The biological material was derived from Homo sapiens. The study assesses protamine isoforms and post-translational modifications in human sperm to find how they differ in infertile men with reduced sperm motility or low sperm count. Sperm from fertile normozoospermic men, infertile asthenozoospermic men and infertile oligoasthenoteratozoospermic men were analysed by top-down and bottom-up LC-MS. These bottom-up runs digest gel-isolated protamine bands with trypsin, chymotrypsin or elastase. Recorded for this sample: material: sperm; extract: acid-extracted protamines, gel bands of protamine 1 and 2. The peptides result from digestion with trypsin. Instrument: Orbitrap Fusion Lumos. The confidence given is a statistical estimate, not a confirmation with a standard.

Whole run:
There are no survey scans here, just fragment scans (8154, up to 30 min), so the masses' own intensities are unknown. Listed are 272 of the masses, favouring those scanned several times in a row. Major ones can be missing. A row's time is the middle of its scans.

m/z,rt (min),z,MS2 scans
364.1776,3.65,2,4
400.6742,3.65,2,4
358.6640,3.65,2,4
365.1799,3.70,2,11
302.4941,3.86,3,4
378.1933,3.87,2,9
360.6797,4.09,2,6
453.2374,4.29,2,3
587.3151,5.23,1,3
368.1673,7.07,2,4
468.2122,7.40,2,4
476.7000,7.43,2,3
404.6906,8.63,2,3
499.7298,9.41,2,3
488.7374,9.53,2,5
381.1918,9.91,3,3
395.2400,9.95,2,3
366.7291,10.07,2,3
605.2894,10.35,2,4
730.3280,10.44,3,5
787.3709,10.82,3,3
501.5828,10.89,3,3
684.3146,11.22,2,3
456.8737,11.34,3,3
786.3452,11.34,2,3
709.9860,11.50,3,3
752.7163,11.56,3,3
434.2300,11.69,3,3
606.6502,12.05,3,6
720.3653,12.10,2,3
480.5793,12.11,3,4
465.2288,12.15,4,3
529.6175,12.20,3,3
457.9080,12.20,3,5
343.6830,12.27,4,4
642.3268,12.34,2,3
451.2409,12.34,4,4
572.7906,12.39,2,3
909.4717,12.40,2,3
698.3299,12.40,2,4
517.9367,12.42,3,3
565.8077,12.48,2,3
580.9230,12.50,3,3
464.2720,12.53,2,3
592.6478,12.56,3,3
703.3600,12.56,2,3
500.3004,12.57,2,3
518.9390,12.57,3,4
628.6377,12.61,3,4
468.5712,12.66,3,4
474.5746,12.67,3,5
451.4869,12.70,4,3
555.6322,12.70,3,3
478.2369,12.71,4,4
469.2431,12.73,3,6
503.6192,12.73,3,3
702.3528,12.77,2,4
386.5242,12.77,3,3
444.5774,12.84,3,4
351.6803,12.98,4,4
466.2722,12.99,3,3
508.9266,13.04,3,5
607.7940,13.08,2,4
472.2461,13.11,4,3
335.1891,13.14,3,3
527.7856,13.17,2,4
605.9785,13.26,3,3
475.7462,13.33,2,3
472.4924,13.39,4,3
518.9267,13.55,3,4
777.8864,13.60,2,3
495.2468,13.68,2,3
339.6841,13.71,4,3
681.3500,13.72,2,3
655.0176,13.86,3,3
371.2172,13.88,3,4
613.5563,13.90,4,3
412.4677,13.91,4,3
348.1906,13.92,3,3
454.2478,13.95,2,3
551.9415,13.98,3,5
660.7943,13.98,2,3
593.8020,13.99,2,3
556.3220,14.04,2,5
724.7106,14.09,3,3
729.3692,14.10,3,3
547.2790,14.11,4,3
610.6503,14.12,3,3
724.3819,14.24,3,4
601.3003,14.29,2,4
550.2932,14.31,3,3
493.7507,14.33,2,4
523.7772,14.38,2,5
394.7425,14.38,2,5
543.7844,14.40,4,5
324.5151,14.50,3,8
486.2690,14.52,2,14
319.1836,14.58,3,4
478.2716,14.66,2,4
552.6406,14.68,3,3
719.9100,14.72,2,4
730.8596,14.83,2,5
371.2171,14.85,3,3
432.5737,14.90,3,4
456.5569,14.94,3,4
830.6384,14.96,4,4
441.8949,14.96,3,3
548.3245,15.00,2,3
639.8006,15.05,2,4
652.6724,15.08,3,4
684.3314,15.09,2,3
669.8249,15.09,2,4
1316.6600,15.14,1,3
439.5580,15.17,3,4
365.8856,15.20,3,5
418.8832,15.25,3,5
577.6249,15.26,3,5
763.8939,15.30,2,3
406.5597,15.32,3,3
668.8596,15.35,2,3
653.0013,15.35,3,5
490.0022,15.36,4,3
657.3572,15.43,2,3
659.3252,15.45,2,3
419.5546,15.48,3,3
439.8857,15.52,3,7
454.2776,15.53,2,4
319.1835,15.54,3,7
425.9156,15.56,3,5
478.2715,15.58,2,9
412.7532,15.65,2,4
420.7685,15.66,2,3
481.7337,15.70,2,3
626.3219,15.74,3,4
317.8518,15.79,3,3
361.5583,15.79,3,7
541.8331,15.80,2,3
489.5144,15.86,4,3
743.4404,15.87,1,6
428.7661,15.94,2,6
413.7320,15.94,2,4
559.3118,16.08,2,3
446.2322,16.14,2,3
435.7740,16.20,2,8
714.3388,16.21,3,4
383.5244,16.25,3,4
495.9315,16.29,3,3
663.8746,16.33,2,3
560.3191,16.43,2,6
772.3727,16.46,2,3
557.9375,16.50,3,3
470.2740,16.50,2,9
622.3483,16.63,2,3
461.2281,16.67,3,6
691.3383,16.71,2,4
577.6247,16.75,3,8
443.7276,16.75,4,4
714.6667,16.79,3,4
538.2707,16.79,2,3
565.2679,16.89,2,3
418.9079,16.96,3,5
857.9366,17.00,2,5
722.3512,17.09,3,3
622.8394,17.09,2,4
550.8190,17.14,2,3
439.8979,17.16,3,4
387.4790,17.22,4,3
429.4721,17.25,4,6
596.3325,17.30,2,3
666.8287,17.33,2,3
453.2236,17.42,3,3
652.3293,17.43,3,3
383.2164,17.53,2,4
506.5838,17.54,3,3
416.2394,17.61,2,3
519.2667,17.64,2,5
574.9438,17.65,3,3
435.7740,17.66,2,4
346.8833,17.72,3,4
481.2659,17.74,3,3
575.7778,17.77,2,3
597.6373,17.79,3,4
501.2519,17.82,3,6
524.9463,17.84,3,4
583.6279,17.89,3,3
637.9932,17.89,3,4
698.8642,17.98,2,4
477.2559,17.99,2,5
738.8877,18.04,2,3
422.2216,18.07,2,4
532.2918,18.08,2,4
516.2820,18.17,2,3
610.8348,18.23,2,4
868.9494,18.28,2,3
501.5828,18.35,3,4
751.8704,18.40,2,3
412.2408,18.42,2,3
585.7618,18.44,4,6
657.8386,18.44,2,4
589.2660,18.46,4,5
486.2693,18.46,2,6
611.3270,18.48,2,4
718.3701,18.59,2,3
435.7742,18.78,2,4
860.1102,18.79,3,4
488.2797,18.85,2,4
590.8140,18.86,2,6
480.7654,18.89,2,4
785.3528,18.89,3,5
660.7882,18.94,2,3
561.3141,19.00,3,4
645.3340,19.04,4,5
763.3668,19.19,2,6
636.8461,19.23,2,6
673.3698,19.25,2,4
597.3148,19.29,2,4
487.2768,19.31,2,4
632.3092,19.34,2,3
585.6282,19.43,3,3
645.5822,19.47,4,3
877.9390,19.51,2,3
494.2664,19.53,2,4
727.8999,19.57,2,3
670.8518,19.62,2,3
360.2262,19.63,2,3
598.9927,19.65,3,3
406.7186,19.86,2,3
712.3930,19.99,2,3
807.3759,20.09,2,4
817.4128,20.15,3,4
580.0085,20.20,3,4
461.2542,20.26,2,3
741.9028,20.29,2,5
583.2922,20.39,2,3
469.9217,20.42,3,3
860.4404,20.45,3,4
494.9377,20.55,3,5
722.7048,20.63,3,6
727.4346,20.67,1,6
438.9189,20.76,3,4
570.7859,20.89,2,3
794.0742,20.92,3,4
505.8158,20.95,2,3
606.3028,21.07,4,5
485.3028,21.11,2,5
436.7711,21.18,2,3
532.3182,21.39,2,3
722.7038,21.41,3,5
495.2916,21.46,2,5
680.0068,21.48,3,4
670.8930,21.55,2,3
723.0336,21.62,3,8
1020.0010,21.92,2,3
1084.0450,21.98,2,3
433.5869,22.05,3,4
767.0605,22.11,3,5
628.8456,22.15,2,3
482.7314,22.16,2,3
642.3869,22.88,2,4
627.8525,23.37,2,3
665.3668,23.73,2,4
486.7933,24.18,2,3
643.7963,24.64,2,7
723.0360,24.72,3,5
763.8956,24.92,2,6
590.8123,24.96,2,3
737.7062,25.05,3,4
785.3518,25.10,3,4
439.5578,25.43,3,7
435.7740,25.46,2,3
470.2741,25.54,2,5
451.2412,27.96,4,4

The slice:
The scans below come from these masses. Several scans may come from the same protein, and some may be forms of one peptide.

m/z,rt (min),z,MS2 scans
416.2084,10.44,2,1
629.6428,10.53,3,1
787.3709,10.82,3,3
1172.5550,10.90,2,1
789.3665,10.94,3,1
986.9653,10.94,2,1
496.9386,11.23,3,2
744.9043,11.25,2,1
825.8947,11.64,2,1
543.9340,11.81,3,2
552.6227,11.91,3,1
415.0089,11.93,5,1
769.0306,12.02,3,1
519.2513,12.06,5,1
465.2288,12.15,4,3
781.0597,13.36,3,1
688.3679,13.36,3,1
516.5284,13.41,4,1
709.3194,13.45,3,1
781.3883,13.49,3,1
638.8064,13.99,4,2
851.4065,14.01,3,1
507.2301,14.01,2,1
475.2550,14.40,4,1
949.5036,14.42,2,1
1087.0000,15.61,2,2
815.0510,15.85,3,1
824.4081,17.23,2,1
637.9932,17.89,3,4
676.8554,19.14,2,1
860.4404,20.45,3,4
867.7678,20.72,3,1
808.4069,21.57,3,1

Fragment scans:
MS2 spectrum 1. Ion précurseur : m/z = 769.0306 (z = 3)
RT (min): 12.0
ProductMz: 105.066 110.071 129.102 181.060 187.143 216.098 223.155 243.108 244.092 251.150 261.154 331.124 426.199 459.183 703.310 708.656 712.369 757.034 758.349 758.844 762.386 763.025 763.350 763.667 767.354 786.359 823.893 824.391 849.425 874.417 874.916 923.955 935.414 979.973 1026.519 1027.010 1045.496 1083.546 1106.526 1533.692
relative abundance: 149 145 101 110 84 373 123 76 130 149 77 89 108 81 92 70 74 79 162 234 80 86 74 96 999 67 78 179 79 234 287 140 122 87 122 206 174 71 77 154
Peak assignments: 261.154 [y_2], 712.369 [y_6], 849.425 [y_7], 1106.526 [y_9], 1533.692 [y_13], 767.354 [y_13++], 823.893 [y_14++], 874.417 [y_15++], 923.955 [y_16++], 1045.496 [y_18++], 216.098 [b_2], 331.124 [b_3], 459.183 [b_4], 129.102 [y_1-H2O], 758.349 [y_13-H2O++], 758.844 [y_13-NH3++], 763.025 [p-H2O+++], 763.350 [p-NH3+++], 244.092 [internal-QN[Deamidated]], 110.071 [H immonium], 874.916 [y_15++ isotope]
Putative IDs:
#1 SQN[Deamidated]QVTIPSQDQEHGHKENK | very likely

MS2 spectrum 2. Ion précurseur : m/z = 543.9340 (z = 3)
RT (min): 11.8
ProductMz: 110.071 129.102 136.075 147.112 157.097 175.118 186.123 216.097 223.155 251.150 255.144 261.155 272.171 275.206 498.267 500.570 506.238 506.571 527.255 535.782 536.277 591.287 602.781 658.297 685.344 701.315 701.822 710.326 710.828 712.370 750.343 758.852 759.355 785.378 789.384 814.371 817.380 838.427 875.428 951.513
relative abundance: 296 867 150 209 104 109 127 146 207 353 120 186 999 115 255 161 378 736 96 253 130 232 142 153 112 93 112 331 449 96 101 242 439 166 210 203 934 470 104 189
Peak assignments: 147.112 [y_1], 261.155 [y_2], 712.370 [y_6], 875.428 [y_7], 602.781 [y_10++], 710.326 [y_12++], 758.852 [y_13++], 506.238 [y_13+++], 129.102 [y_1-H2O], 658.297 [y_11-NH3++], 701.315 [y_12-H2O++], 750.343 [y_13-NH3++], 110.071 [H immonium], 136.075 [Y immonium], 701.822 [y_12-H2O++ isotope], 710.828 [y_12++ isotope], 759.355 [y_13++ isotope]
Putative IDs:
#1 IPSQAQ[Deamidated]EYGHKENK | very likely

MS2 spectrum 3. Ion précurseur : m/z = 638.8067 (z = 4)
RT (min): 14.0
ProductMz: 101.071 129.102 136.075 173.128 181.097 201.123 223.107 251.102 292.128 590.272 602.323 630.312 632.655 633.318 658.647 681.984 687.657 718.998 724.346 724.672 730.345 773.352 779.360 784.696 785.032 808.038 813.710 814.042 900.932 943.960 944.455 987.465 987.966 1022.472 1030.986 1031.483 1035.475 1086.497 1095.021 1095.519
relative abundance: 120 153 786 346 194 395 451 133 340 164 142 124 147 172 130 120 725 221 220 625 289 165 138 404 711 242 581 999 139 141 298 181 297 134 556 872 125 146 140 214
Peak assignments: 943.960 [y_16++], 987.465 [y_17++], 658.647 [y_17+++], 1030.986 [y_18++], 687.657 [y_18+++], 1095.021 [y_19++], 730.345 [y_19+++], 784.696 [y_20+++], 813.710 [y_21+++], 201.123 [b_2], 129.102 [y_1-H2O], 1022.472 [y_18-NH3++], 1086.497 [y_19-NH3++], 173.128 [a_2], 101.071 [Q immonium], 136.075 [Y immonium], 785.032 [y_20+++ isotope], 814.042 [y_21+++ isotope], 944.455 [y_16++ isotope], 987.966 [y_17++ isotope], 1031.483 [y_18++ isotope], 1095.519 [y_19++ isotope]
Putative IDs:
#1 ISYQSSSTEERHLNC[Carbamidomethyl]GEKGIQ[Deamidated]K | long shot
#2 ISYQSSSTEERHLN[Deamidated]C[Carbamidomethyl]GEKGIQK | long shot
The doubt is over which residue is modified.

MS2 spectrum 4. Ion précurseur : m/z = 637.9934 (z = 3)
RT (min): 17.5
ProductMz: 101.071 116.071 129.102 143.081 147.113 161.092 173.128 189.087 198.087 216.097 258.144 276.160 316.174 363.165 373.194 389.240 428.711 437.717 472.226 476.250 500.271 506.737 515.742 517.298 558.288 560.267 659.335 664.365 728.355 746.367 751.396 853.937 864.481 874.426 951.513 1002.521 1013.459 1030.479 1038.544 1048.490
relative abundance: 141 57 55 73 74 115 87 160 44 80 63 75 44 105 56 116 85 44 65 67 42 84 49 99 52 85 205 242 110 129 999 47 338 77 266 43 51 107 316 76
Peak assignments: 147.113 [y_1], 389.240 [y_3], 517.298 [y_4], 664.365 [y_5], 751.396 [y_6], 864.481 [y_7], 951.513 [y_8], 1038.544 [y_9], 189.087 [b_2], 560.267 [b_5], 659.335 [b_6], 746.367 [b_7], 874.426 [b_8], 437.717 [b_8++], 1048.490 [b_10], 129.102 [y_1-H2O], 258.144 [y_2-H2O], 500.271 [y_4-NH3], 853.937 [y_15-NH3++], 728.355 [b_7-H2O], 428.711 [b_8-H2O++], 472.226 [b_9-H2O++], 1030.479 [b_10-H2O], 515.742 [b_10-H2O++], 161.092 [a_2], 198.087 [internal-SQ-H2O], 216.097 [internal-SQ], 363.165 [internal-SFQ], 476.250 [internal-ISFQ], 101.071 [Q immonium]
Putative IDs:
#1 STQKDVSQSSISFQIEK | near certain

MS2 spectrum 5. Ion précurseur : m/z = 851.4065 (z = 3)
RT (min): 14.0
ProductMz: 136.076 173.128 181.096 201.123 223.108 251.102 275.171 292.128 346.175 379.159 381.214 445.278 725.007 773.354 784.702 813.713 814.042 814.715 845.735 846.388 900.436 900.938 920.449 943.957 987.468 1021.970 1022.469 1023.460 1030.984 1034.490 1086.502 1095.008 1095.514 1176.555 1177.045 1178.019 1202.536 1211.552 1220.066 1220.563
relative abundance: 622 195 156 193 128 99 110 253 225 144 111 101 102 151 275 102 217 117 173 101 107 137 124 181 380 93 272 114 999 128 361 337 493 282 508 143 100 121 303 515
Peak assignments: 275.171 [y_2], 445.278 [y_4], 1034.490 [y_9], 900.436 [y_15++], 943.957 [y_16++], 987.468 [y_17++], 1030.984 [y_18++], 1095.008 [y_19++], 1176.555 [y_20++], 784.702 [y_20+++], 1220.066 [y_21++], 813.713 [y_21+++], 201.123 [b_2], 1021.970 [y_18-H2O++], 1022.469 [y_18-NH3++], 1086.502 [y_19-NH3++], 1211.552 [y_21-NH3++], 346.175 [b_3-H2O], 173.128 [a_2], 845.735 [p-NH3+++], 223.108 [internal-SY-CO], 251.102 [internal-SY], 292.128 [internal-YQ], 379.159 [internal-SYQ], 136.076 [Y immonium], 814.042 [y_21+++ isotope], 900.938 [y_15++ isotope], 1095.514 [y_19++ isotope], 1220.563 [y_21++ isotope]
Putative IDs:
#1 ISYQSSSTEERHLN[Deamidated]C[Carbamidomethyl]GEKGIQK | long shot
#2 ISYQSSSTEERHLNC[Carbamidomethyl]GEKGIQ[Deamidated]K | long shot
The doubt is over which residue is modified.

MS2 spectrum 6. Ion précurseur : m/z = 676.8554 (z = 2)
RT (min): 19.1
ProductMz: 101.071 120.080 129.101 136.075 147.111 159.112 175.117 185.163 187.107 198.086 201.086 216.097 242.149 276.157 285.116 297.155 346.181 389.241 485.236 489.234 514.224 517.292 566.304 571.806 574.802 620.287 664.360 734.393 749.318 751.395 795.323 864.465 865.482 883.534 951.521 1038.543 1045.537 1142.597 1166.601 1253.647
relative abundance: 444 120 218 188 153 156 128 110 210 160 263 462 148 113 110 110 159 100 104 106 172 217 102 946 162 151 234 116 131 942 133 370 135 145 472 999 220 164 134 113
Compared with scan 4, this peptide measures about 559.26 Da lighter. The peaks in common include scan 4's y_1, y_3, y_4, y_5, y_6, y_7, y_8 and y_9. Moved by the same mass: that scan's b_7 to 187.107 (b_2 here), b_10 to 489.234 (b_5 here).
Peak assignments: 147.111 [y_1], 276.157 [y_2], 389.241 [y_3], 517.292 [y_4], 664.360 [y_5], 751.395 [y_6], 864.465 [y_7], 951.521 [y_8], 1038.543 [y_9], 1166.601 [y_10], 1253.647 [y_11], 187.107 [b_2], 489.234 [b_5], 129.101 [y_1-H2O], 574.802 [y_10-H2O++], 297.155 [b_3-H2O], 159.112 [a_2], 198.086 [internal-SQ-H2O], 216.097 [internal-SQ], 242.149 [internal-QI], 101.071 [Q immonium], 120.080 [F immonium]
Putative IDs:
#1 VSQSSISFQIEK | near certain

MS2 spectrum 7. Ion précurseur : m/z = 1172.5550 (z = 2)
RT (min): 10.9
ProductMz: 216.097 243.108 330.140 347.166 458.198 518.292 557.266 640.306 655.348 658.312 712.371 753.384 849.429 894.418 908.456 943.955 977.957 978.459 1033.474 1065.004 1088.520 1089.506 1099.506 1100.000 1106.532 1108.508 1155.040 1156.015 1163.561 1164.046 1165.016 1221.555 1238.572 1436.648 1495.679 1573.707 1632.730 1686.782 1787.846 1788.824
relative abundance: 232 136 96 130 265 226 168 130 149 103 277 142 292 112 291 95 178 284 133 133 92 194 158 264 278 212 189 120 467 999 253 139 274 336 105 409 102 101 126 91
Peak assignments: 518.292 [y_4], 655.348 [y_5], 712.371 [y_6], 849.429 [y_7], 1106.532 [y_9], 1221.555 [y_10], 1436.648 [y_12], 1573.707 [y_13], 1686.782 [y_14], 1787.846 [y_15], 894.418 [y_15++], 943.955 [y_16++], 1065.004 [y_18++], 216.097 [b_2], 330.140 [b_3], 458.198 [b_4], 557.266 [b_5], 658.312 [b_6], 908.456 [b_8], 1238.572 [b_11], 1495.679 [b_13], 1632.730 [b_14], 977.957 [b_17++], 1099.506 [b_19++], 1088.520 [y_9-H2O], 1089.506 [y_9-NH3], 640.306 [b_6-H2O], 753.384 [b_7-H2O], 1033.474 [b_18-H2O++], 1164.046 [p-NH3++], 243.108 [internal-QN], 978.459 [b_17++ isotope], 1100.000 [b_19++ isotope]
Putative IDs:
#1 SQNQVTIHSQDQEHGHKENK | near certain

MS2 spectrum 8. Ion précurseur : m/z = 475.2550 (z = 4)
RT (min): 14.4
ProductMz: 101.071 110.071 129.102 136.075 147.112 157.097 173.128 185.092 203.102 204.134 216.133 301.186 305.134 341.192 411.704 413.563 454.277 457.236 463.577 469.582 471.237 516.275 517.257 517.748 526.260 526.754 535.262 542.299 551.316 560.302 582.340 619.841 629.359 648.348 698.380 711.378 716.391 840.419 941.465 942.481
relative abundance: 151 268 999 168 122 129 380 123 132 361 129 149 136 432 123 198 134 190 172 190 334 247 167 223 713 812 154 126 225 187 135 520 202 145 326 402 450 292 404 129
Peak assignments: 147.112 [y_1], 204.134 [y_2], 341.192 [y_3], 454.277 [y_4], 582.340 [y_5], 711.378 [y_6], 840.419 [y_7], 941.465 [y_8], 471.237 [y_8++], 535.262 [y_9++], 157.097 [b_2], 516.275 [b_6], 629.359 [b_7], 716.391 [b_8], 411.704 [y_7-H2O++], 526.260 [y_9-H2O++], 526.754 [y_9-NH3++], 698.380 [b_8-H2O], 129.102 [a_2], 216.133 [a_3], 101.071 [Q immonium], 110.071 [H immonium]
Putative IDs:
#1 GVSKGSISIQTEEQIHGK | near certain

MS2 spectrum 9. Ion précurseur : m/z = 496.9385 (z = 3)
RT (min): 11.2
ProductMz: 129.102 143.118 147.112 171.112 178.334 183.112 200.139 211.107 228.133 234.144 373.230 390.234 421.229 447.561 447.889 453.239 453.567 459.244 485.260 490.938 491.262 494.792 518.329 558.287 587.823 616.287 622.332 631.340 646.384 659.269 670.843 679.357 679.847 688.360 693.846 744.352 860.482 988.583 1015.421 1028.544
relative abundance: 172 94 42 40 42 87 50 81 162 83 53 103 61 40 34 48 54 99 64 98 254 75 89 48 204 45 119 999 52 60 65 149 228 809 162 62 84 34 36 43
Peak assignments: 147.112 [y_1], 234.144 [y_2], 390.234 [y_4], 518.329 [y_5], 646.384 [y_6], 373.230 [y_7++], 860.482 [y_8], 988.583 [y_9], 494.792 [y_9++], 587.823 [y_11++], 631.340 [y_12++], 421.229 [y_12+++], 688.360 [y_13++], 459.244 [y_13+++], 228.133 [b_2], 744.352 [b_7], 129.102 [y_1-H2O], 622.332 [y_12-H2O++], 679.357 [y_13-H2O++], 679.847 [y_13-NH3++], 211.107 [b_2-NH3], 200.139 [a_2], 490.938 [p-H2O+++], 491.262 [p-NH3+++]
Putative IDs:
#1 LNSGEKDVQKGVSK | near certain

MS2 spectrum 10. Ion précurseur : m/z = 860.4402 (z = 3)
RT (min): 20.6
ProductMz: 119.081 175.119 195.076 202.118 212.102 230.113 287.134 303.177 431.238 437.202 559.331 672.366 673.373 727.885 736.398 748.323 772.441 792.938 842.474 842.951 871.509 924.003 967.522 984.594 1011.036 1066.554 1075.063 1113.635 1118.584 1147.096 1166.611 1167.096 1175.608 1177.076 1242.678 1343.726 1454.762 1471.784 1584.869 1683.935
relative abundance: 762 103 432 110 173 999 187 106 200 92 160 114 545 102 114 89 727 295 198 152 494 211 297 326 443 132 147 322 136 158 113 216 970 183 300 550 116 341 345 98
Peak assignments: 175.119 [y_1], 303.177 [y_2], 431.238 [y_3], 559.331 [y_4], 673.373 [y_5], 772.441 [y_6], 871.509 [y_7], 984.594 [y_8], 1113.635 [y_9], 1242.678 [y_10], 1343.726 [y_11], 672.366 [y_11++], 1471.784 [y_12], 736.398 [y_12++], 1584.869 [y_13], 792.938 [y_13++], 1683.935 [y_14], 842.474 [y_14++], 924.003 [y_15++], 967.522 [y_16++], 1011.036 [y_17++], 1118.584 [y_19++], 1147.096 [y_20++], 1175.608 [y_21++], 230.113 [b_2], 287.134 [b_3], 1454.762 [y_12-NH3], 727.885 [y_12-NH3++], 1066.554 [y_18-NH3++], 1167.096 [y_21-NH3++], 212.102 [b_2-H2O], 202.118 [a_2], 437.202 [internal-SSYV]
Putative IDs:
#1 TQGGSQSSYVLQTEELVVNKQQR | near certain

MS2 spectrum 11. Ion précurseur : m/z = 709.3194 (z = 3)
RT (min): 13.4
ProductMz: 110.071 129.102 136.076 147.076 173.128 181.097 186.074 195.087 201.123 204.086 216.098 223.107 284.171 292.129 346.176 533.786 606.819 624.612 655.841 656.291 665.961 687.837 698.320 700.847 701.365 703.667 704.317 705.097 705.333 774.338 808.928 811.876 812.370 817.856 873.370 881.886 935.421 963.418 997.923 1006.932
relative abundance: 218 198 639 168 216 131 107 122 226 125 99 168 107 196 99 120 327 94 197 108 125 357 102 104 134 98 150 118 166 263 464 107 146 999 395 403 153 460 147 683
Peak assignments: 774.338 [y_13++], 817.856 [y_14++], 881.886 [y_15++], 963.418 [y_16++], 1006.932 [y_17++], 201.123 [b_2], 129.102 [y_1-H2O], 873.370 [y_15-NH3++], 997.923 [y_17-H2O++], 346.176 [b_3-H2O], 173.128 [a_2], 216.098 [internal-QS], 292.129 [internal-YQ], 110.071 [H immonium], 136.076 [Y immonium]
Putative IDs:
#1 ISYQSSSTEERHLN[Deamidated]C[Carbamidomethyl]GEK | likely

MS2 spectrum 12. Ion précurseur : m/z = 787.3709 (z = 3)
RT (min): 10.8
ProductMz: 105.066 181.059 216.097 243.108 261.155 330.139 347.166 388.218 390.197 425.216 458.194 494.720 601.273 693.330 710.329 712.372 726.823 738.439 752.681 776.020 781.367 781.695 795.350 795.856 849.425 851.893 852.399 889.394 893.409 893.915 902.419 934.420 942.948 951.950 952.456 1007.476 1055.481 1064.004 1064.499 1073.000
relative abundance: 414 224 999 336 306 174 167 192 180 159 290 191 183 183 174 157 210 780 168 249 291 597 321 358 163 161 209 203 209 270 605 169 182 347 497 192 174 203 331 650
Peak assignments: 261.155 [y_2], 390.197 [y_3], 712.372 [y_6], 849.425 [y_7], 425.216 [y_7++], 795.350 [y_13++], 851.893 [y_14++], 902.419 [y_15++], 951.950 [y_16++], 1073.000 [y_18++], 216.097 [b_2], 330.139 [b_3], 458.194 [b_4], 893.409 [y_15-H2O++], 893.915 [y_15-NH3++], 942.948 [y_16-H2O++], 1007.476 [y_17-NH3++], 1064.004 [y_18-H2O++], 1064.499 [y_18-NH3++], 781.367 [p-H2O+++], 781.695 [p-NH3+++], 243.108 [internal-QN], 795.856 [y_13++ isotope], 852.399 [y_14++ isotope], 952.456 [y_16++ isotope]
Putative IDs:
#1 SQNQVTIH[Oxidation]SQDQEHGHKENK | toss-up

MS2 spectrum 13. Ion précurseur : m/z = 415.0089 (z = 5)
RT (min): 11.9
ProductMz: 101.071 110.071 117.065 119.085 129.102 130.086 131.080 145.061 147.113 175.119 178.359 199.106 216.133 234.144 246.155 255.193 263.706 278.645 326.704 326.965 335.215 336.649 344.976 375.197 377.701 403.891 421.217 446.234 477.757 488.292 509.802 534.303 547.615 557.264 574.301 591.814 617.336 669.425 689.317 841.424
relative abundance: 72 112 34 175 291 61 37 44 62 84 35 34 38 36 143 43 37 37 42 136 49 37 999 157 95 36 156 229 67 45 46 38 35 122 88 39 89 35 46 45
Peak assignments: 175.119 [y_1], 488.292 [y_4], 617.336 [y_5], 377.701 [y_6++], 841.424 [y_7], 421.217 [y_7++], 477.757 [y_8++], 534.303 [y_9++], 591.814 [y_10++], 547.615 [y_14+++], 145.061 [b_2], 117.065 [a_2], 101.071 [Q immonium], 110.071 [H immonium]
Putative IDs:
#1 SGQSADSKQDLLSHEQKGR | near certain

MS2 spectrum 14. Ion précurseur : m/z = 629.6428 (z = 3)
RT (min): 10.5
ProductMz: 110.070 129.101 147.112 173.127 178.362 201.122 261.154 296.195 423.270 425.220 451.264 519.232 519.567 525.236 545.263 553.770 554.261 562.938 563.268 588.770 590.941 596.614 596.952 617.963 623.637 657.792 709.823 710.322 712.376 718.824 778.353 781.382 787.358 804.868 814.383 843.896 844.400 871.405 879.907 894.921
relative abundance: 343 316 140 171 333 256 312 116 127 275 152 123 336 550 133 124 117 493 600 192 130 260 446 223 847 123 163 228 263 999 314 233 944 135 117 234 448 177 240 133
Compared with scan 7, the neutral mass is about 457.19 Da lighter. The peaks in common include scan 7's y_6. Moved by the same mass: scan 7's b_6 to 201.122 (b_2 here), b_8 to 451.264 (b_4 here), b_11 to 781.382 (b_7 here).
Peak assignments: 147.112 [y_1], 261.154 [y_2], 712.376 [y_6], 425.220 [y_7++], 553.770 [y_9++], 718.824 [y_12++], 787.358 [y_13++], 525.236 [y_13+++], 843.896 [y_14++], 562.938 [y_14+++], 596.614 [y_15+++], 201.122 [b_2], 451.264 [b_4], 781.382 [b_7], 129.101 [y_1-H2O], 545.263 [y_9-NH3++], 709.823 [y_12-H2O++], 710.322 [y_12-NH3++], 778.353 [y_13-H2O++], 296.195 [b_3-H2O], 804.868 [b_14-H2O++], 173.127 [a_2], 423.270 [a_4], 623.637 [p-H2O+++], 110.070 [H immonium], 563.268 [y_14+++ isotope], 596.952 [y_15+++ isotope], 844.400 [y_14++ isotope]
Putative IDs:
#1 VTIHSQDQEHGHKENK | near certain

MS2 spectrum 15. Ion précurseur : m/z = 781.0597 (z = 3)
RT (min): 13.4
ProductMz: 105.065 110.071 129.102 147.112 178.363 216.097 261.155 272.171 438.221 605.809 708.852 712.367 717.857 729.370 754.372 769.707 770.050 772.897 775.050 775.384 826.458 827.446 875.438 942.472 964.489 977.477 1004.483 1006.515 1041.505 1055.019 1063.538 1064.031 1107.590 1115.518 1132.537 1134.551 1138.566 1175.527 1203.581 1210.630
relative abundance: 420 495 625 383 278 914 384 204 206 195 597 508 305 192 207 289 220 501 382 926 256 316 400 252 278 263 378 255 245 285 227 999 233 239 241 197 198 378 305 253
Compared with scan 2, the neutral mass is about 711.38 Da heavier. The peaks in common include scan 2's y_1, y_2, y_6 and y_7.
Peak assignments: 147.112 [y_1], 261.155 [y_2], 712.367 [y_6], 875.438 [y_7], 438.221 [y_7++], 1004.483 [y_8], 1132.537 [y_9], 1203.581 [y_10], 942.472 [y_16++], 1006.515 [y_17++], 1063.538 [y_18++], 216.097 [b_2], 826.458 [b_7], 129.102 [y_1-H2O], 1115.518 [y_9-NH3], 1055.019 [y_18-NH3++], 775.050 [p-H2O+++], 775.384 [p-NH3+++], 110.071 [H immonium]
Putative IDs:
#1 SQNQVRIPSQAQEYGHKENK | near certain

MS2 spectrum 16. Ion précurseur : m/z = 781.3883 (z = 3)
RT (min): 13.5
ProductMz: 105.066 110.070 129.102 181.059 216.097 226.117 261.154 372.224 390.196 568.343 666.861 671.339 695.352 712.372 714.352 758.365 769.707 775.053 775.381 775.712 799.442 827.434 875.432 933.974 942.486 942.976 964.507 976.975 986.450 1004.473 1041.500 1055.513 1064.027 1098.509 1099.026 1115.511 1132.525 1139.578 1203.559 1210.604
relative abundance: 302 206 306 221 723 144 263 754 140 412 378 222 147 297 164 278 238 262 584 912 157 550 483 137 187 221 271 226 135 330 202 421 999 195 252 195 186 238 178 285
Peak assignments: 261.154 [y_2], 390.196 [y_3], 712.372 [y_6], 875.432 [y_7], 1004.473 [y_8], 1132.525 [y_9], 1203.559 [y_10], 758.365 [y_13++], 942.486 [y_16++], 1064.027 [y_18++], 216.097 [b_2], 714.352 [b_6], 827.434 [b_7], 1139.578 [b_10], 1210.604 [b_11], 976.975 [b_17++], 1041.500 [b_18++], 1098.509 [b_19++], 129.102 [y_1-H2O], 695.352 [y_6-NH3], 1115.511 [y_9-NH3], 933.974 [y_16-NH3++], 1055.513 [y_18-NH3++], 799.442 [a_7], 775.381 [p-H2O+++], 775.712 [p-NH3+++], 110.070 [H immonium]
Putative IDs:
#1 SQN[Deamidated]QVRIPSQAQEYGHKENK | toss-up
#2 SQNQ[Deamidated]VRIPSQAQEYGHKENK | toss-up
The doubt is over which residue is modified.

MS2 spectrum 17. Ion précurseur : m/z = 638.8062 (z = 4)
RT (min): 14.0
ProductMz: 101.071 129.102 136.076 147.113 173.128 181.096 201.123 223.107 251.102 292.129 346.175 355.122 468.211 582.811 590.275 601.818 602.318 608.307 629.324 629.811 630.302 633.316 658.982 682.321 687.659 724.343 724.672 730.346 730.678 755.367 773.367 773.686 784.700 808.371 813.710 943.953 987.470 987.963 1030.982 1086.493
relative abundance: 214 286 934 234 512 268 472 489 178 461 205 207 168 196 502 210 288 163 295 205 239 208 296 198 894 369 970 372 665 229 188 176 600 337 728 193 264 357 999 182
Peak assignments: 147.113 [y_1], 943.953 [y_16++], 987.470 [y_17++], 1030.982 [y_18++], 687.659 [y_18+++], 730.346 [y_19+++], 784.700 [y_20+++], 813.710 [y_21+++], 201.123 [b_2], 129.102 [y_1-H2O], 1086.493 [y_19-NH3++], 346.175 [b_3-H2O], 808.371 [b_14-NH3++], 173.128 [a_2], 223.107 [internal-SY-CO], 251.102 [internal-SY], 292.129 [internal-YQ], 101.071 [Q immonium], 136.076 [Y immonium], 730.678 [y_19+++ isotope], 987.963 [y_17++ isotope]
Putative IDs:
#1 ISYQSSSTEERHLNC[Carbamidomethyl]GEKGIQ[Deamidated]K | toss-up
#2 ISYQSSSTEERHLN[Deamidated]C[Carbamidomethyl]GEKGIQK | long shot
The doubt is over which residue is modified.

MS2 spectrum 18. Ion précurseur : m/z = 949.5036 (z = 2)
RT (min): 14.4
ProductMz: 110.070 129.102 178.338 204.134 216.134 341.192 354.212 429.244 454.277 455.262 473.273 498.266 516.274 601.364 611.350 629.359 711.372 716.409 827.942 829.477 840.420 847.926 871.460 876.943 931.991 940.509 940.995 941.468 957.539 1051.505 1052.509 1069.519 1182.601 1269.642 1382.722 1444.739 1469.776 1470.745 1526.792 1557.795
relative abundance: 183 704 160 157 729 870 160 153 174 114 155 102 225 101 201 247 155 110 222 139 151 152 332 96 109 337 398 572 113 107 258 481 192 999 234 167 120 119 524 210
Same neutral mass as scan 8, at another charge and at about the same time. Recurring here: that scan's b_6, b_7, y_2, y_3, y_4, y_6, y_7 and y_8.
Peak assignments: 204.134 [y_2], 341.192 [y_3], 454.277 [y_4], 711.372 [y_6], 840.420 [y_7], 941.468 [y_8], 1069.519 [y_9], 1182.601 [y_10], 1269.642 [y_11], 1382.722 [y_12], 1469.776 [y_13], 1526.792 [y_14], 827.942 [y_15++], 871.460 [y_16++], 429.244 [b_5], 516.274 [b_6], 629.359 [b_7], 829.477 [b_9], 957.539 [b_10], 1444.739 [b_14], 1557.795 [b_15], 847.926 [b_16++], 1051.505 [y_9-H2O], 1052.509 [y_9-NH3], 354.212 [b_4-H2O], 498.266 [b_6-H2O], 611.350 [b_7-H2O], 129.102 [a_2], 216.134 [a_3], 601.364 [a_7], 940.509 [p-H2O++], 940.995 [p-NH3++], 110.070 [H immonium]
Putative IDs:
#1 GVSKGSISIQTEEQIHGK | near certain

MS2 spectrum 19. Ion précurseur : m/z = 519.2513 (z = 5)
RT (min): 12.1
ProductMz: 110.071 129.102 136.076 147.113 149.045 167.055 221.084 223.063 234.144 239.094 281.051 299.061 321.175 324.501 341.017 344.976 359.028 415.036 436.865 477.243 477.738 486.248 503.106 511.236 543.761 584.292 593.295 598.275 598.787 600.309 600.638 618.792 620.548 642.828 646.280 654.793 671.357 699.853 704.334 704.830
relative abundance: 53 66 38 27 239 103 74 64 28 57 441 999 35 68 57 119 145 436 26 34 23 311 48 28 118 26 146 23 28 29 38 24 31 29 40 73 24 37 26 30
Peak assignments: 147.113 [y_1], 234.144 [y_2], 321.175 [y_3], 486.248 [y_8++], 324.501 [y_8+++], 543.761 [y_9++], 593.295 [y_10++], 642.828 [y_11++], 699.853 [y_12++], 654.793 [b_11++], 436.865 [b_11+++], 704.334 [b_12++], 129.102 [y_1-H2O], 477.243 [y_8-H2O++], 477.738 [y_8-NH3++], 584.292 [y_10-H2O++], 646.280 [b_11-NH3++], 110.071 [H immonium], 136.076 [Y immonium], 704.830 [b_12++ isotope]
Putative IDs:
#1 NSHQNKGHYQNVVDVREEHSSK | very likely

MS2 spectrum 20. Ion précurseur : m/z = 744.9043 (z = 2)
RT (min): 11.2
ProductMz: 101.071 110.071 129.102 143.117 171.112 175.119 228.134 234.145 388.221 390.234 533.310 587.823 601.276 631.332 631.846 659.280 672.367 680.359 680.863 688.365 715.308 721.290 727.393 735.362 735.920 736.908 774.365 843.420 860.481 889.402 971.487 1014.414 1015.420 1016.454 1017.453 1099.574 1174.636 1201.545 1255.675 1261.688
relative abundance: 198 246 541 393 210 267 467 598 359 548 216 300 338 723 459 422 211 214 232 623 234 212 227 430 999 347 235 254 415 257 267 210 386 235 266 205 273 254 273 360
Same neutral mass as scan 9, in a different charge state and at about the same time. Shared peaks include that scan's b_2, y_2, y_4, y_8, y_11++, y_12++ and y_13++.
Peak assignments: 234.145 [y_2], 390.234 [y_4], 860.481 [y_8], 1174.636 [y_11], 587.823 [y_11++], 1261.688 [y_12], 631.332 [y_12++], 688.365 [y_13++], 228.134 [b_2], 843.420 [b_8], 971.487 [b_9], 1099.574 [b_10], 1255.675 [b_12], 129.102 [y_1-H2O], 101.071 [Q immonium]
Putative IDs:
#1 LNSGEKDVQKGVSK | near certain

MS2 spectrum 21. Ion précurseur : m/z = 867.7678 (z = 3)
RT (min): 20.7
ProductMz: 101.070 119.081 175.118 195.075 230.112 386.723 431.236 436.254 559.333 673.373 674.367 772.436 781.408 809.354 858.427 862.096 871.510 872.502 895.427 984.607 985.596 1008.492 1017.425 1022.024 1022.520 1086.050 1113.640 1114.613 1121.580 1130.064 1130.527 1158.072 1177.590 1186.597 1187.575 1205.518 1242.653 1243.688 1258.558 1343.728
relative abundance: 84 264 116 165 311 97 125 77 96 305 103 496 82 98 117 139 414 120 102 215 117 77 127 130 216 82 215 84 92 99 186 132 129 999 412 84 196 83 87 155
Peak assignments: no ion series assigned
Putative IDs: no peptide assigned

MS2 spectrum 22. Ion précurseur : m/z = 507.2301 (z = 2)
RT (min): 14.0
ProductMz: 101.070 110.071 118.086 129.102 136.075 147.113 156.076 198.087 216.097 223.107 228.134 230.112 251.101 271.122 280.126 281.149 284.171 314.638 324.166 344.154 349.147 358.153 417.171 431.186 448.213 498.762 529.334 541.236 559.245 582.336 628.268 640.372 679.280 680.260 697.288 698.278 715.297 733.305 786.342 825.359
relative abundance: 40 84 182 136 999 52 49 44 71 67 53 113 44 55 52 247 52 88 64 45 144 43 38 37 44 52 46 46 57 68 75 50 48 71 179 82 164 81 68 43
Peak assignments: 118.086 [y_1], 281.149 [y_2], 230.112 [b_2], 344.154 [b_4], 431.186 [b_5], 559.245 [b_6], 733.305 [b_8], 541.236 [b_6-H2O], 628.268 [b_7-H2O], 715.297 [b_8-H2O], 198.087 [internal-SQ-H2O], 216.097 [internal-SQ], 223.107 [internal-SY-CO], 251.101 [internal-SY], 101.070 [Q immonium], 136.075 [Y immonium]
Putative IDs:
#1 TQGGSQSSYV | near certain

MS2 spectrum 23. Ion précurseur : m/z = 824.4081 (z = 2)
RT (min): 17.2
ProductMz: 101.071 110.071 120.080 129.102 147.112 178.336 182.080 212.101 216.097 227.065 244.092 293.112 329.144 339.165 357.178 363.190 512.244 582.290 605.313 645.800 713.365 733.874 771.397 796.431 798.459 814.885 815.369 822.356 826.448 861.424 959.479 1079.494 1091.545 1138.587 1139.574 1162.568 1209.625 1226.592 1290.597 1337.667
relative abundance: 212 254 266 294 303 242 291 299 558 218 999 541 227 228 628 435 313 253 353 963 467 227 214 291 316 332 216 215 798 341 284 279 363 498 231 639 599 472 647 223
Against scan 15, the neutral mass is about 693.36 Da lighter. The peaks in common include that scan's b_2 and b_7. Shifted by that mass: that scan's y_7 to 182.080 (y_1 here).
Peak assignments: 182.080 [y_1], 822.356 [y_7], 1091.545 [y_9], 216.097 [b_2], 713.365 [b_6], 826.448 [b_7], 1138.587 [b_10], 1209.625 [b_11], 605.313 [b_11++], 733.874 [b_13++], 293.112 [y_2-H2O], 329.144 [internal-AQE], 512.244 [internal-PSQAQ], 101.071 [Q immonium]
Putative IDs:
#1 SQNQVRIPSQAQEY | near certain

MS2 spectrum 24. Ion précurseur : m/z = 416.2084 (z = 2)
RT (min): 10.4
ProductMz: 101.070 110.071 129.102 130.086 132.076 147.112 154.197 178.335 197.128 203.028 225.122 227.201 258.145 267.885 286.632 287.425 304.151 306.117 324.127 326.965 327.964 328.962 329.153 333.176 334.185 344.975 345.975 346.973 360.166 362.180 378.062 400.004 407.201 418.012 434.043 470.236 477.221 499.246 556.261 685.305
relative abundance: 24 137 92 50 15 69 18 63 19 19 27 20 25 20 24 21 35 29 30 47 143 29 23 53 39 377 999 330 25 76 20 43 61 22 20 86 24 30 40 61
Peak assignments: 147.112 [y_1], 333.176 [y_3], 470.236 [y_4], 304.151 [y_5++], 225.122 [b_2], 362.180 [b_3], 499.246 [b_4], 556.261 [b_5], 685.305 [b_6], 129.102 [y_1-H2O], 130.086 [y_1-NH3], 258.145 [y_2-H2O], 197.128 [a_2], 334.185 [a_3], 407.201 [p-H2O++], 306.117 [internal-HGE-H2O], 324.127 [internal-HGE], 101.070 [Q immonium], 110.071 [H immonium]
Putative IDs:
#1 [Gln->pyro-Glu]-QLHHGEK | near certain

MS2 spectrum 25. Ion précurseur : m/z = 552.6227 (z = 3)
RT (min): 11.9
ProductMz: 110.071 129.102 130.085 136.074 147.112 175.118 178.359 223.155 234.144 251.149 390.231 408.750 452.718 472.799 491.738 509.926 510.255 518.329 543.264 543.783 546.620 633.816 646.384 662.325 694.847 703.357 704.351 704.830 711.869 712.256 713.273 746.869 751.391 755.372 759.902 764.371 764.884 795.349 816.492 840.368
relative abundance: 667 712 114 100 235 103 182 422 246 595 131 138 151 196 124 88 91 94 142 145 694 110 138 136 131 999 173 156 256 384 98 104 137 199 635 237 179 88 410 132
Peak assignments: 147.112 [y_1], 234.144 [y_2], 390.231 [y_4], 518.329 [y_5], 646.384 [y_6], 816.492 [y_8], 408.750 [y_8++], 472.799 [y_9++], 703.357 [y_13++], 759.902 [y_14++], 251.149 [b_2], 840.368 [b_7], 633.816 [b_11++], 662.325 [b_12++], 711.869 [b_13++], 755.372 [b_14++], 129.102 [y_1-H2O], 130.085 [y_1-NH3], 694.847 [y_13-NH3++], 751.391 [y_14-NH3++], 746.869 [b_14-NH3++], 223.155 [a_2], 546.620 [p-H2O+++], 110.071 [H immonium]
Putative IDs:
#1 HLN[Deamidated]C[Carbamidomethyl]GEKGIQKGVSK | very likely

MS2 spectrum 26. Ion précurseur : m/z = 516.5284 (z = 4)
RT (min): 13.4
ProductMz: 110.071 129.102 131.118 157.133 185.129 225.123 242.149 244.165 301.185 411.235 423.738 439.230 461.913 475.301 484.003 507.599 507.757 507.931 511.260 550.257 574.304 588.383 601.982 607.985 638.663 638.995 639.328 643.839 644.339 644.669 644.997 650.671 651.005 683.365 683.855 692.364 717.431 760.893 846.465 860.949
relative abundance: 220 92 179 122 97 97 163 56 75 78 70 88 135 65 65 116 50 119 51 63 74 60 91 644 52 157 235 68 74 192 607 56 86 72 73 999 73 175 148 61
Peak assignments: 244.165 [y_2], 301.185 [y_3], 643.839 [y_11++], 692.364 [y_12++], 461.913 [y_12+++], 760.893 [y_13++], 507.599 [y_13+++], 860.949 [y_15++], 574.304 [y_15+++], 607.985 [y_16+++], 650.671 [y_17+++], 242.149 [b_2], 129.102 [y_1-H2O], 683.365 [y_12-H2O++], 225.123 [b_2-NH3], 683.855 [b_12-H2O++], 439.230 [internal-TSLH], 110.071 [H immonium], 507.931 [y_13+++ isotope], 644.339 [y_11++ isotope], 651.005 [y_17+++ isotope]
Putative IDs:
#1 LQTSLHPAHQDRLQHGPK | very likely

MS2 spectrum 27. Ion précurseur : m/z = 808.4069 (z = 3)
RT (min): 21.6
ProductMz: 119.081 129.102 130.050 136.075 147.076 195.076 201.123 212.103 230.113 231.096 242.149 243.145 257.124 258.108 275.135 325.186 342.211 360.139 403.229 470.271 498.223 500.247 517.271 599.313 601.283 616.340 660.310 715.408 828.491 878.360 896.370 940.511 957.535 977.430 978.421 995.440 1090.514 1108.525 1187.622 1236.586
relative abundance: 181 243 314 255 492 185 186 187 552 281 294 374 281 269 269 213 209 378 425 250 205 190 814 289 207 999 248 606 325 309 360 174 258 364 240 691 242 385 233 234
Relative to scan 10, the neutral mass is about 156.10 Da lighter. Shared peaks include that scan's b_2. Shifted by that mass: scan 10's y_2 to 147.076 (y_1 here), y_3 to 275.135 (y_2 here), y_4 to 403.229 (y_3 here), y_5 to 517.271 (y_4 here), y_6 to 616.340 (y_5 here).
Peak assignments: 147.076 [y_1], 275.135 [y_2], 403.229 [y_3], 517.271 [y_4], 616.340 [y_5], 715.408 [y_6], 828.491 [y_7], 957.535 [y_8], 1187.622 [y_10], 230.113 [b_2], 896.370 [b_9], 995.440 [b_10], 1108.525 [b_11], 1236.586 [b_12], 130.050 [y_1-NH3], 257.124 [y_2-H2O], 258.108 [y_2-NH3], 500.247 [y_4-NH3], 599.313 [y_5-NH3], 940.511 [y_8-NH3], 212.103 [b_2-H2O], 878.360 [b_9-H2O], 977.430 [b_10-H2O], 978.421 [b_10-NH3], 1090.514 [b_11-H2O], 231.096 [internal-TE], 242.149 [internal-LQ], 243.145 [internal-NK], 342.211 [internal-VNK], 360.139 [internal-TEE], 470.271 [internal-VNKQ], 136.075 [Y immonium]
Putative IDs:
#1 TQGGSQSSYVLQTEELVVNKQQ | near certain

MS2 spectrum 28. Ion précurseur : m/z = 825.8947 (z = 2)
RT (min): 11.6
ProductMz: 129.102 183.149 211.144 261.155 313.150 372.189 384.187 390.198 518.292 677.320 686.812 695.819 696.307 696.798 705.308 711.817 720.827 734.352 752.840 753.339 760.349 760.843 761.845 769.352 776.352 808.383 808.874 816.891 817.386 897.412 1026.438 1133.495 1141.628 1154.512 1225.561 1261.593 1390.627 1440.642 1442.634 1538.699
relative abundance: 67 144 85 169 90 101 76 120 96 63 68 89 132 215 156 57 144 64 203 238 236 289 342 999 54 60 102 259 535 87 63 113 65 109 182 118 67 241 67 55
Compared with scan 2, the neutral mass is about 20.99 Da heavier. Recurring here: scan 2's y_2. Shifted by that mass, divided by the ion's charge: scan 2's y_12++ to 720.827, y_13++ to 769.352.
Peak assignments: 261.155 [y_2], 390.198 [y_3], 518.292 [y_4], 1154.512 [y_9], 1225.561 [y_10], 1440.642 [y_12], 720.827 [y_12++], 769.352 [y_13++], 211.144 [b_2], 776.352 [b_7], 1133.495 [b_10], 1261.593 [b_11], 1390.627 [b_12], 695.819 [b_12++], 752.840 [b_13++], 129.102 [y_1-H2O], 372.189 [y_3-H2O], 711.817 [y_12-H2O++], 760.349 [y_13-H2O++], 760.843 [y_13-NH3++], 686.812 [b_12-H2O++], 183.149 [a_2], 816.891 [p-H2O++], 817.386 [p-NH3++], 313.150 [internal-PSQ], 384.187 [internal-PSQA], 753.339 [b_13++ isotope]
Putative IDs:
#1 IPSQAQEYGHKENK with a sodium ion in place of a proton (+21.982 Da) (unlocalised) | very likely

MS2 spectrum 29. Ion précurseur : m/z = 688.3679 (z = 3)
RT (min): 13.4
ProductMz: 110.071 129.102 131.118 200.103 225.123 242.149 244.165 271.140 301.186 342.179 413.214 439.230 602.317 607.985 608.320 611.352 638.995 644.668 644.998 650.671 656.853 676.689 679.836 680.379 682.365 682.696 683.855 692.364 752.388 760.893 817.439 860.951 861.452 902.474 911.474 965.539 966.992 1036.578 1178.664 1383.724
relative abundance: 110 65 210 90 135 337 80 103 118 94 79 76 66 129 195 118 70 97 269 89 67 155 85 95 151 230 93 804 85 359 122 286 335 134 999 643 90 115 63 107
The same neutral mass as scan 26, at another charge and at about the same time. Recurring here: scan 26's b_2, y_2, y_3, y_12++, y_13++, y_15++, y_16+++ and y_17+++.
Peak assignments: 244.165 [y_2], 301.186 [y_3], 608.320 [y_10++], 1383.724 [y_12], 692.364 [y_12++], 760.893 [y_13++], 817.439 [y_14++], 860.951 [y_15++], 911.474 [y_16++], 607.985 [y_16+++], 650.671 [y_17+++], 242.149 [b_2], 129.102 [y_1-H2O], 902.474 [y_16-H2O++], 966.992 [y_17-NH3++], 225.123 [b_2-NH3], 683.855 [b_12-H2O++], 682.365 [p-H2O+++], 682.696 [p-NH3+++], 439.230 [internal-TSLH], 110.071 [H immonium], 861.452 [y_15++ isotope]
Putative IDs:
#1 LQTSLHPAHQDRLQHGPK | very likely

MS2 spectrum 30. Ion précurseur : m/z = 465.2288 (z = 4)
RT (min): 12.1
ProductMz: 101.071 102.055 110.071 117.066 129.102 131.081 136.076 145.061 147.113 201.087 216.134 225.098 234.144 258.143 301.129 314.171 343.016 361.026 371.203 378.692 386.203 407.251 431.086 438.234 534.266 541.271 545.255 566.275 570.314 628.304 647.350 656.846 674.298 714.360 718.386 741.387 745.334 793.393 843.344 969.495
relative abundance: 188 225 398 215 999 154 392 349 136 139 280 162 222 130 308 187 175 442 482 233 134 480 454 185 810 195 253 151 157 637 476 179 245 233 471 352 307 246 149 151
Peak assignments: 147.113 [y_1], 541.271 [y_4], 628.304 [y_5], 741.387 [y_6], 969.495 [y_8], 656.846 [y_11++], 438.234 [y_11+++], 714.360 [y_12++], 793.393 [y_14++], 145.061 [b_2], 129.102 [y_1-H2O], 258.143 [y_2-NH3], 386.203 [y_3-H2O], 117.066 [a_2], 101.071 [Q immonium], 102.055 [E immonium], 110.071 [H immonium]
Putative IDs:
#1 SGQSADSKQDLLSHEQK | near certain

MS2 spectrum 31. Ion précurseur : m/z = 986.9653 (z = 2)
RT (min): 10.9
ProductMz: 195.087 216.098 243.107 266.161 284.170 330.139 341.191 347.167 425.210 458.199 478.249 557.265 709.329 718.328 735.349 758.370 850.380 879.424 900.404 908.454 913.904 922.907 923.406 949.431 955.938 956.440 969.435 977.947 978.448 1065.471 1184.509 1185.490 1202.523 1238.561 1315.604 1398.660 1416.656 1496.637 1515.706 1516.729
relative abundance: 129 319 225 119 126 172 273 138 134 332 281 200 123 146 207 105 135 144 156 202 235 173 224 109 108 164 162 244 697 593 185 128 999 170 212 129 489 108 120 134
Relative to scan 7, the neutral mass is about 371.18 Da lighter. The peaks in common include scan 7's b_2, b_3, b_4, b_5, b_8 and b_11. Shifted by that mass, divided by the ion's charge: that scan's b_19++ to 913.904 (b_16++ here), y_5 to 284.170 (y_2 here), y_6 to 341.191 (y_3 here), y_7 to 478.249 (y_4 here), y_9 to 735.349 (y_6 here).
Peak assignments: 284.170 [y_2], 341.191 [y_3], 478.249 [y_4], 735.349 [y_6], 850.380 [y_7], 978.448 [y_8], 1065.471 [y_9], 1202.523 [y_10], 1315.604 [y_11], 1416.656 [y_12], 1515.706 [y_13], 758.370 [y_13++], 879.424 [y_15++], 216.098 [b_2], 330.139 [b_3], 458.199 [b_4], 557.265 [b_5], 908.454 [b_8], 1238.561 [b_11], 913.904 [b_16++], 266.161 [y_2-H2O], 718.328 [y_6-NH3], 1184.509 [y_10-H2O], 1185.490 [y_10-NH3], 1398.660 [y_12-H2O], 977.947 [p-H2O++], 195.087 [internal-HG], 243.107 [internal-QN]
Putative IDs:
#1 SQNQVTIHSQDQEHGHK | near certain

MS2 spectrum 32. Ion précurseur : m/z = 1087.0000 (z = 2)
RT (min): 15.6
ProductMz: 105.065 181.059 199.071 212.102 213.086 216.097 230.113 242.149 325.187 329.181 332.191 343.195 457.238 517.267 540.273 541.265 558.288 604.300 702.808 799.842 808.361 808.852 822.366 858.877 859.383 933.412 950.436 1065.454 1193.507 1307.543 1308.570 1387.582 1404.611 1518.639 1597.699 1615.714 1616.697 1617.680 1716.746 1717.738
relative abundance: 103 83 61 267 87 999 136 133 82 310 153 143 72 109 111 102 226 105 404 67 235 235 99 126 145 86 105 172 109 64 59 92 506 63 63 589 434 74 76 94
Peak assignments: 332.191 [y_3], 517.267 [y_5], 604.300 [y_6], 822.366 [y_7], 950.436 [y_8], 1065.454 [y_9], 1193.507 [y_10], 1307.543 [y_11], 1404.611 [y_12], 702.808 [y_12++], 1518.639 [y_13], 1615.714 [y_14], 808.361 [y_14++], 1716.746 [y_15], 858.877 [y_15++], 216.097 [b_2], 329.181 [b_3], 457.238 [b_4], 558.288 [b_5], 933.412 [y_8-NH3], 1387.582 [y_12-NH3], 1597.699 [y_14-H2O], 799.842 [y_14-NH3++], 199.071 [b_2-NH3], 540.273 [b_5-H2O], 541.265 [b_5-NH3], 212.102 [internal-PN], 230.113 [internal-QT], 242.149 [internal-QI], 325.187 [internal-IQT-H2O], 343.195 [internal-IQT], 859.383 [y_15++ isotope], 1717.738 [y_15 isotope]
Putative IDs:
#1 SQIQTPNPNQDQW[Dioxidation]SGQNAK | very likely

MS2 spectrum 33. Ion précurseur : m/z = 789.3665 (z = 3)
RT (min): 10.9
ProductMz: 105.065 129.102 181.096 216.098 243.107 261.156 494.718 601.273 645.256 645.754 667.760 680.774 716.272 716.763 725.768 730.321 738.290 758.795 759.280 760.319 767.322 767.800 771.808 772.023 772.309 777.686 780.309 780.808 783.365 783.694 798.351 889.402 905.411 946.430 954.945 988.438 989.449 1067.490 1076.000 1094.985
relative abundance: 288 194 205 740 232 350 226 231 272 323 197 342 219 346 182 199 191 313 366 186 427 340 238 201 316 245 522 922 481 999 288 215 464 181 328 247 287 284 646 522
Peak assignments: 261.156 [y_2], 798.351 [y_13++], 905.411 [y_15++], 954.945 [y_16++], 1076.000 [y_18++], 216.098 [b_2], 129.102 [y_1-H2O], 946.430 [y_16-NH3++], 1067.490 [y_18-NH3++], 783.365 [p-H2O+++], 783.694 [p-NH3+++]
Putative IDs:
#1 SQNQVTIHSQDQEHGHKENK and a sodium ion in place of a proton (+21.982 Da), position not fixed by the fragments | toss-up

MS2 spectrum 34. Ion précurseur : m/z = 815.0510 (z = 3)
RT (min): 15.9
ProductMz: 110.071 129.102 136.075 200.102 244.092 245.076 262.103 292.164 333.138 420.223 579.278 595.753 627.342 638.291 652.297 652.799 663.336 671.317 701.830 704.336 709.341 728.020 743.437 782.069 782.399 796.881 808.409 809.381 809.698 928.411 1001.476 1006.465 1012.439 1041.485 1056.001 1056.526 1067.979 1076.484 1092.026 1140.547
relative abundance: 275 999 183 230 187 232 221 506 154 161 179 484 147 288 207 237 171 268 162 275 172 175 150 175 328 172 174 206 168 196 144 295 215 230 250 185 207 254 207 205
Peak assignments: 262.103 [y_2], 333.138 [y_3], 1041.485 [y_9], 1140.547 [y_10], 292.164 [b_2], 420.223 [b_3], 595.753 [b_10++], 652.297 [b_11++], 701.830 [b_12++], 1006.465 [b_17++], 1056.001 [b_18++], 244.092 [y_2-H2O], 245.076 [y_2-NH3], 1067.979 [y_19-NH3++], 809.381 [p-NH3+++], 200.102 [internal-AQ], 110.071 [H immonium], 136.075 [Y immonium], 652.799 [b_11++ isotope]
Putative IDs:
#1 YKQESSESHNIVITEHEVAQD | near certain

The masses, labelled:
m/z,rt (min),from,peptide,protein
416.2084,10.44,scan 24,[Gln->pyro-Glu]-QLHHGEK,SEMG2
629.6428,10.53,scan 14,VTIHSQDQEHGHKENK,SEMG2
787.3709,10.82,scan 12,SQNQVTIH[Oxidation]SQDQEHGHKENK (only a guess),"SEMG2, if the peptide is right"
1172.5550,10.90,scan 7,SQNQVTIHSQDQEHGHKENK,SEMG2
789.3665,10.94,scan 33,SQNQVTIHSQDQEHGHKENK with a sodium ion in place of a proton (+21.982 Da) (unlocalised) (only a guess),"SEMG2, if the peptide is right"
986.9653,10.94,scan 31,SQNQVTIHSQDQEHGHK,SEMG2
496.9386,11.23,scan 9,LNSGEKDVQKGVSK,SEMG2
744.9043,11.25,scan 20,LNSGEKDVQKGVSK,SEMG2
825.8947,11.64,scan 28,IPSQAQEYGHKENK + a sodium ion in place of a proton (+21.982 Da) (site open),SEMG2
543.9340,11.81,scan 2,IPSQAQ[Deamidated]EYGHKENK,SEMG2
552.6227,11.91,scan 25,HLN[Deamidated]C[Carbamidomethyl]GEKGIQKGVSK,SEMG2
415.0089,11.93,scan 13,SGQSADSKQDLLSHEQKGR,SEMG2
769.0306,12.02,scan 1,SQN[Deamidated]QVTIPSQDQEHGHKENK,SEMG2
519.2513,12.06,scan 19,NSHQNKGHYQNVVDVREEHSSK,SEMG2
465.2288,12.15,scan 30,SGQSADSKQDLLSHEQK,SEMG2
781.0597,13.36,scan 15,SQNQVRIPSQAQEYGHKENK,SEMG2
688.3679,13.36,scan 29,LQTSLHPAHQDRLQHGPK,SEMG2
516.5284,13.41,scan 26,LQTSLHPAHQDRLQHGPK,SEMG2
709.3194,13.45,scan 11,ISYQSSSTEERHLN[Deamidated]C[Carbamidomethyl]GEK (uncertain),"SEMG2, if the peptide is right"
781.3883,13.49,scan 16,SQN[Deamidated]QVRIPSQAQEYGHKENK (site uncertain),SEMG2
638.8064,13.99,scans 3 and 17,ISYQSSSTEERHLNC[Carbamidomethyl]GEKGIQ[Deamidated]K (only a guess),"SEMG2, if the peptide is right"
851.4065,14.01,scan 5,ISYQSSSTEERHLN[Deamidated]C[Carbamidomethyl]GEKGIQK (only a guess),"SEMG2, if the peptide is right"
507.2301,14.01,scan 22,TQGGSQSSYV,SEMG2
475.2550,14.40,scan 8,GVSKGSISIQTEEQIHGK,SEMG2
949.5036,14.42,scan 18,GVSKGSISIQTEEQIHGK,SEMG2
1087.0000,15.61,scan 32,SQIQTPNPNQDQW[Dioxidation]SGQNAK,SEMG2
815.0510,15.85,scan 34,YKQESSESHNIVITEHEVAQD,SEMG2
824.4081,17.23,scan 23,SQNQVRIPSQAQEY,SEMG2
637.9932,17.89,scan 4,STQKDVSQSSISFQIEK,SEMG2
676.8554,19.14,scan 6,VSQSSISFQIEK,SEMG2
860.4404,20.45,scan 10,TQGGSQSSYVLQTEELVVNKQQR,SEMG2
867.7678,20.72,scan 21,unknown,-
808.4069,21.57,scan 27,TQGGSQSSYVLQTEELVVNKQQ,SEMG2

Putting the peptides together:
- Scans 1, 2, 4, 6, 7, 8, 9, 10, 13, 14, 15, 16, 18, 19, 20, 22, 23, 24, 25, 26, 27, 28, 29, 30, 31, 32 and 34: 22 peptides of Semenogelin-2 (SEMG2, Q02383). These scans cover residues 186-208, 212-251, 297-303, 326-345, 357-405, 418-431, 446-465, 484-500, 506-524 and 527-566 of its 582 residues. Scans 3, 5, 11, 12, 17 and 33 may belong here too.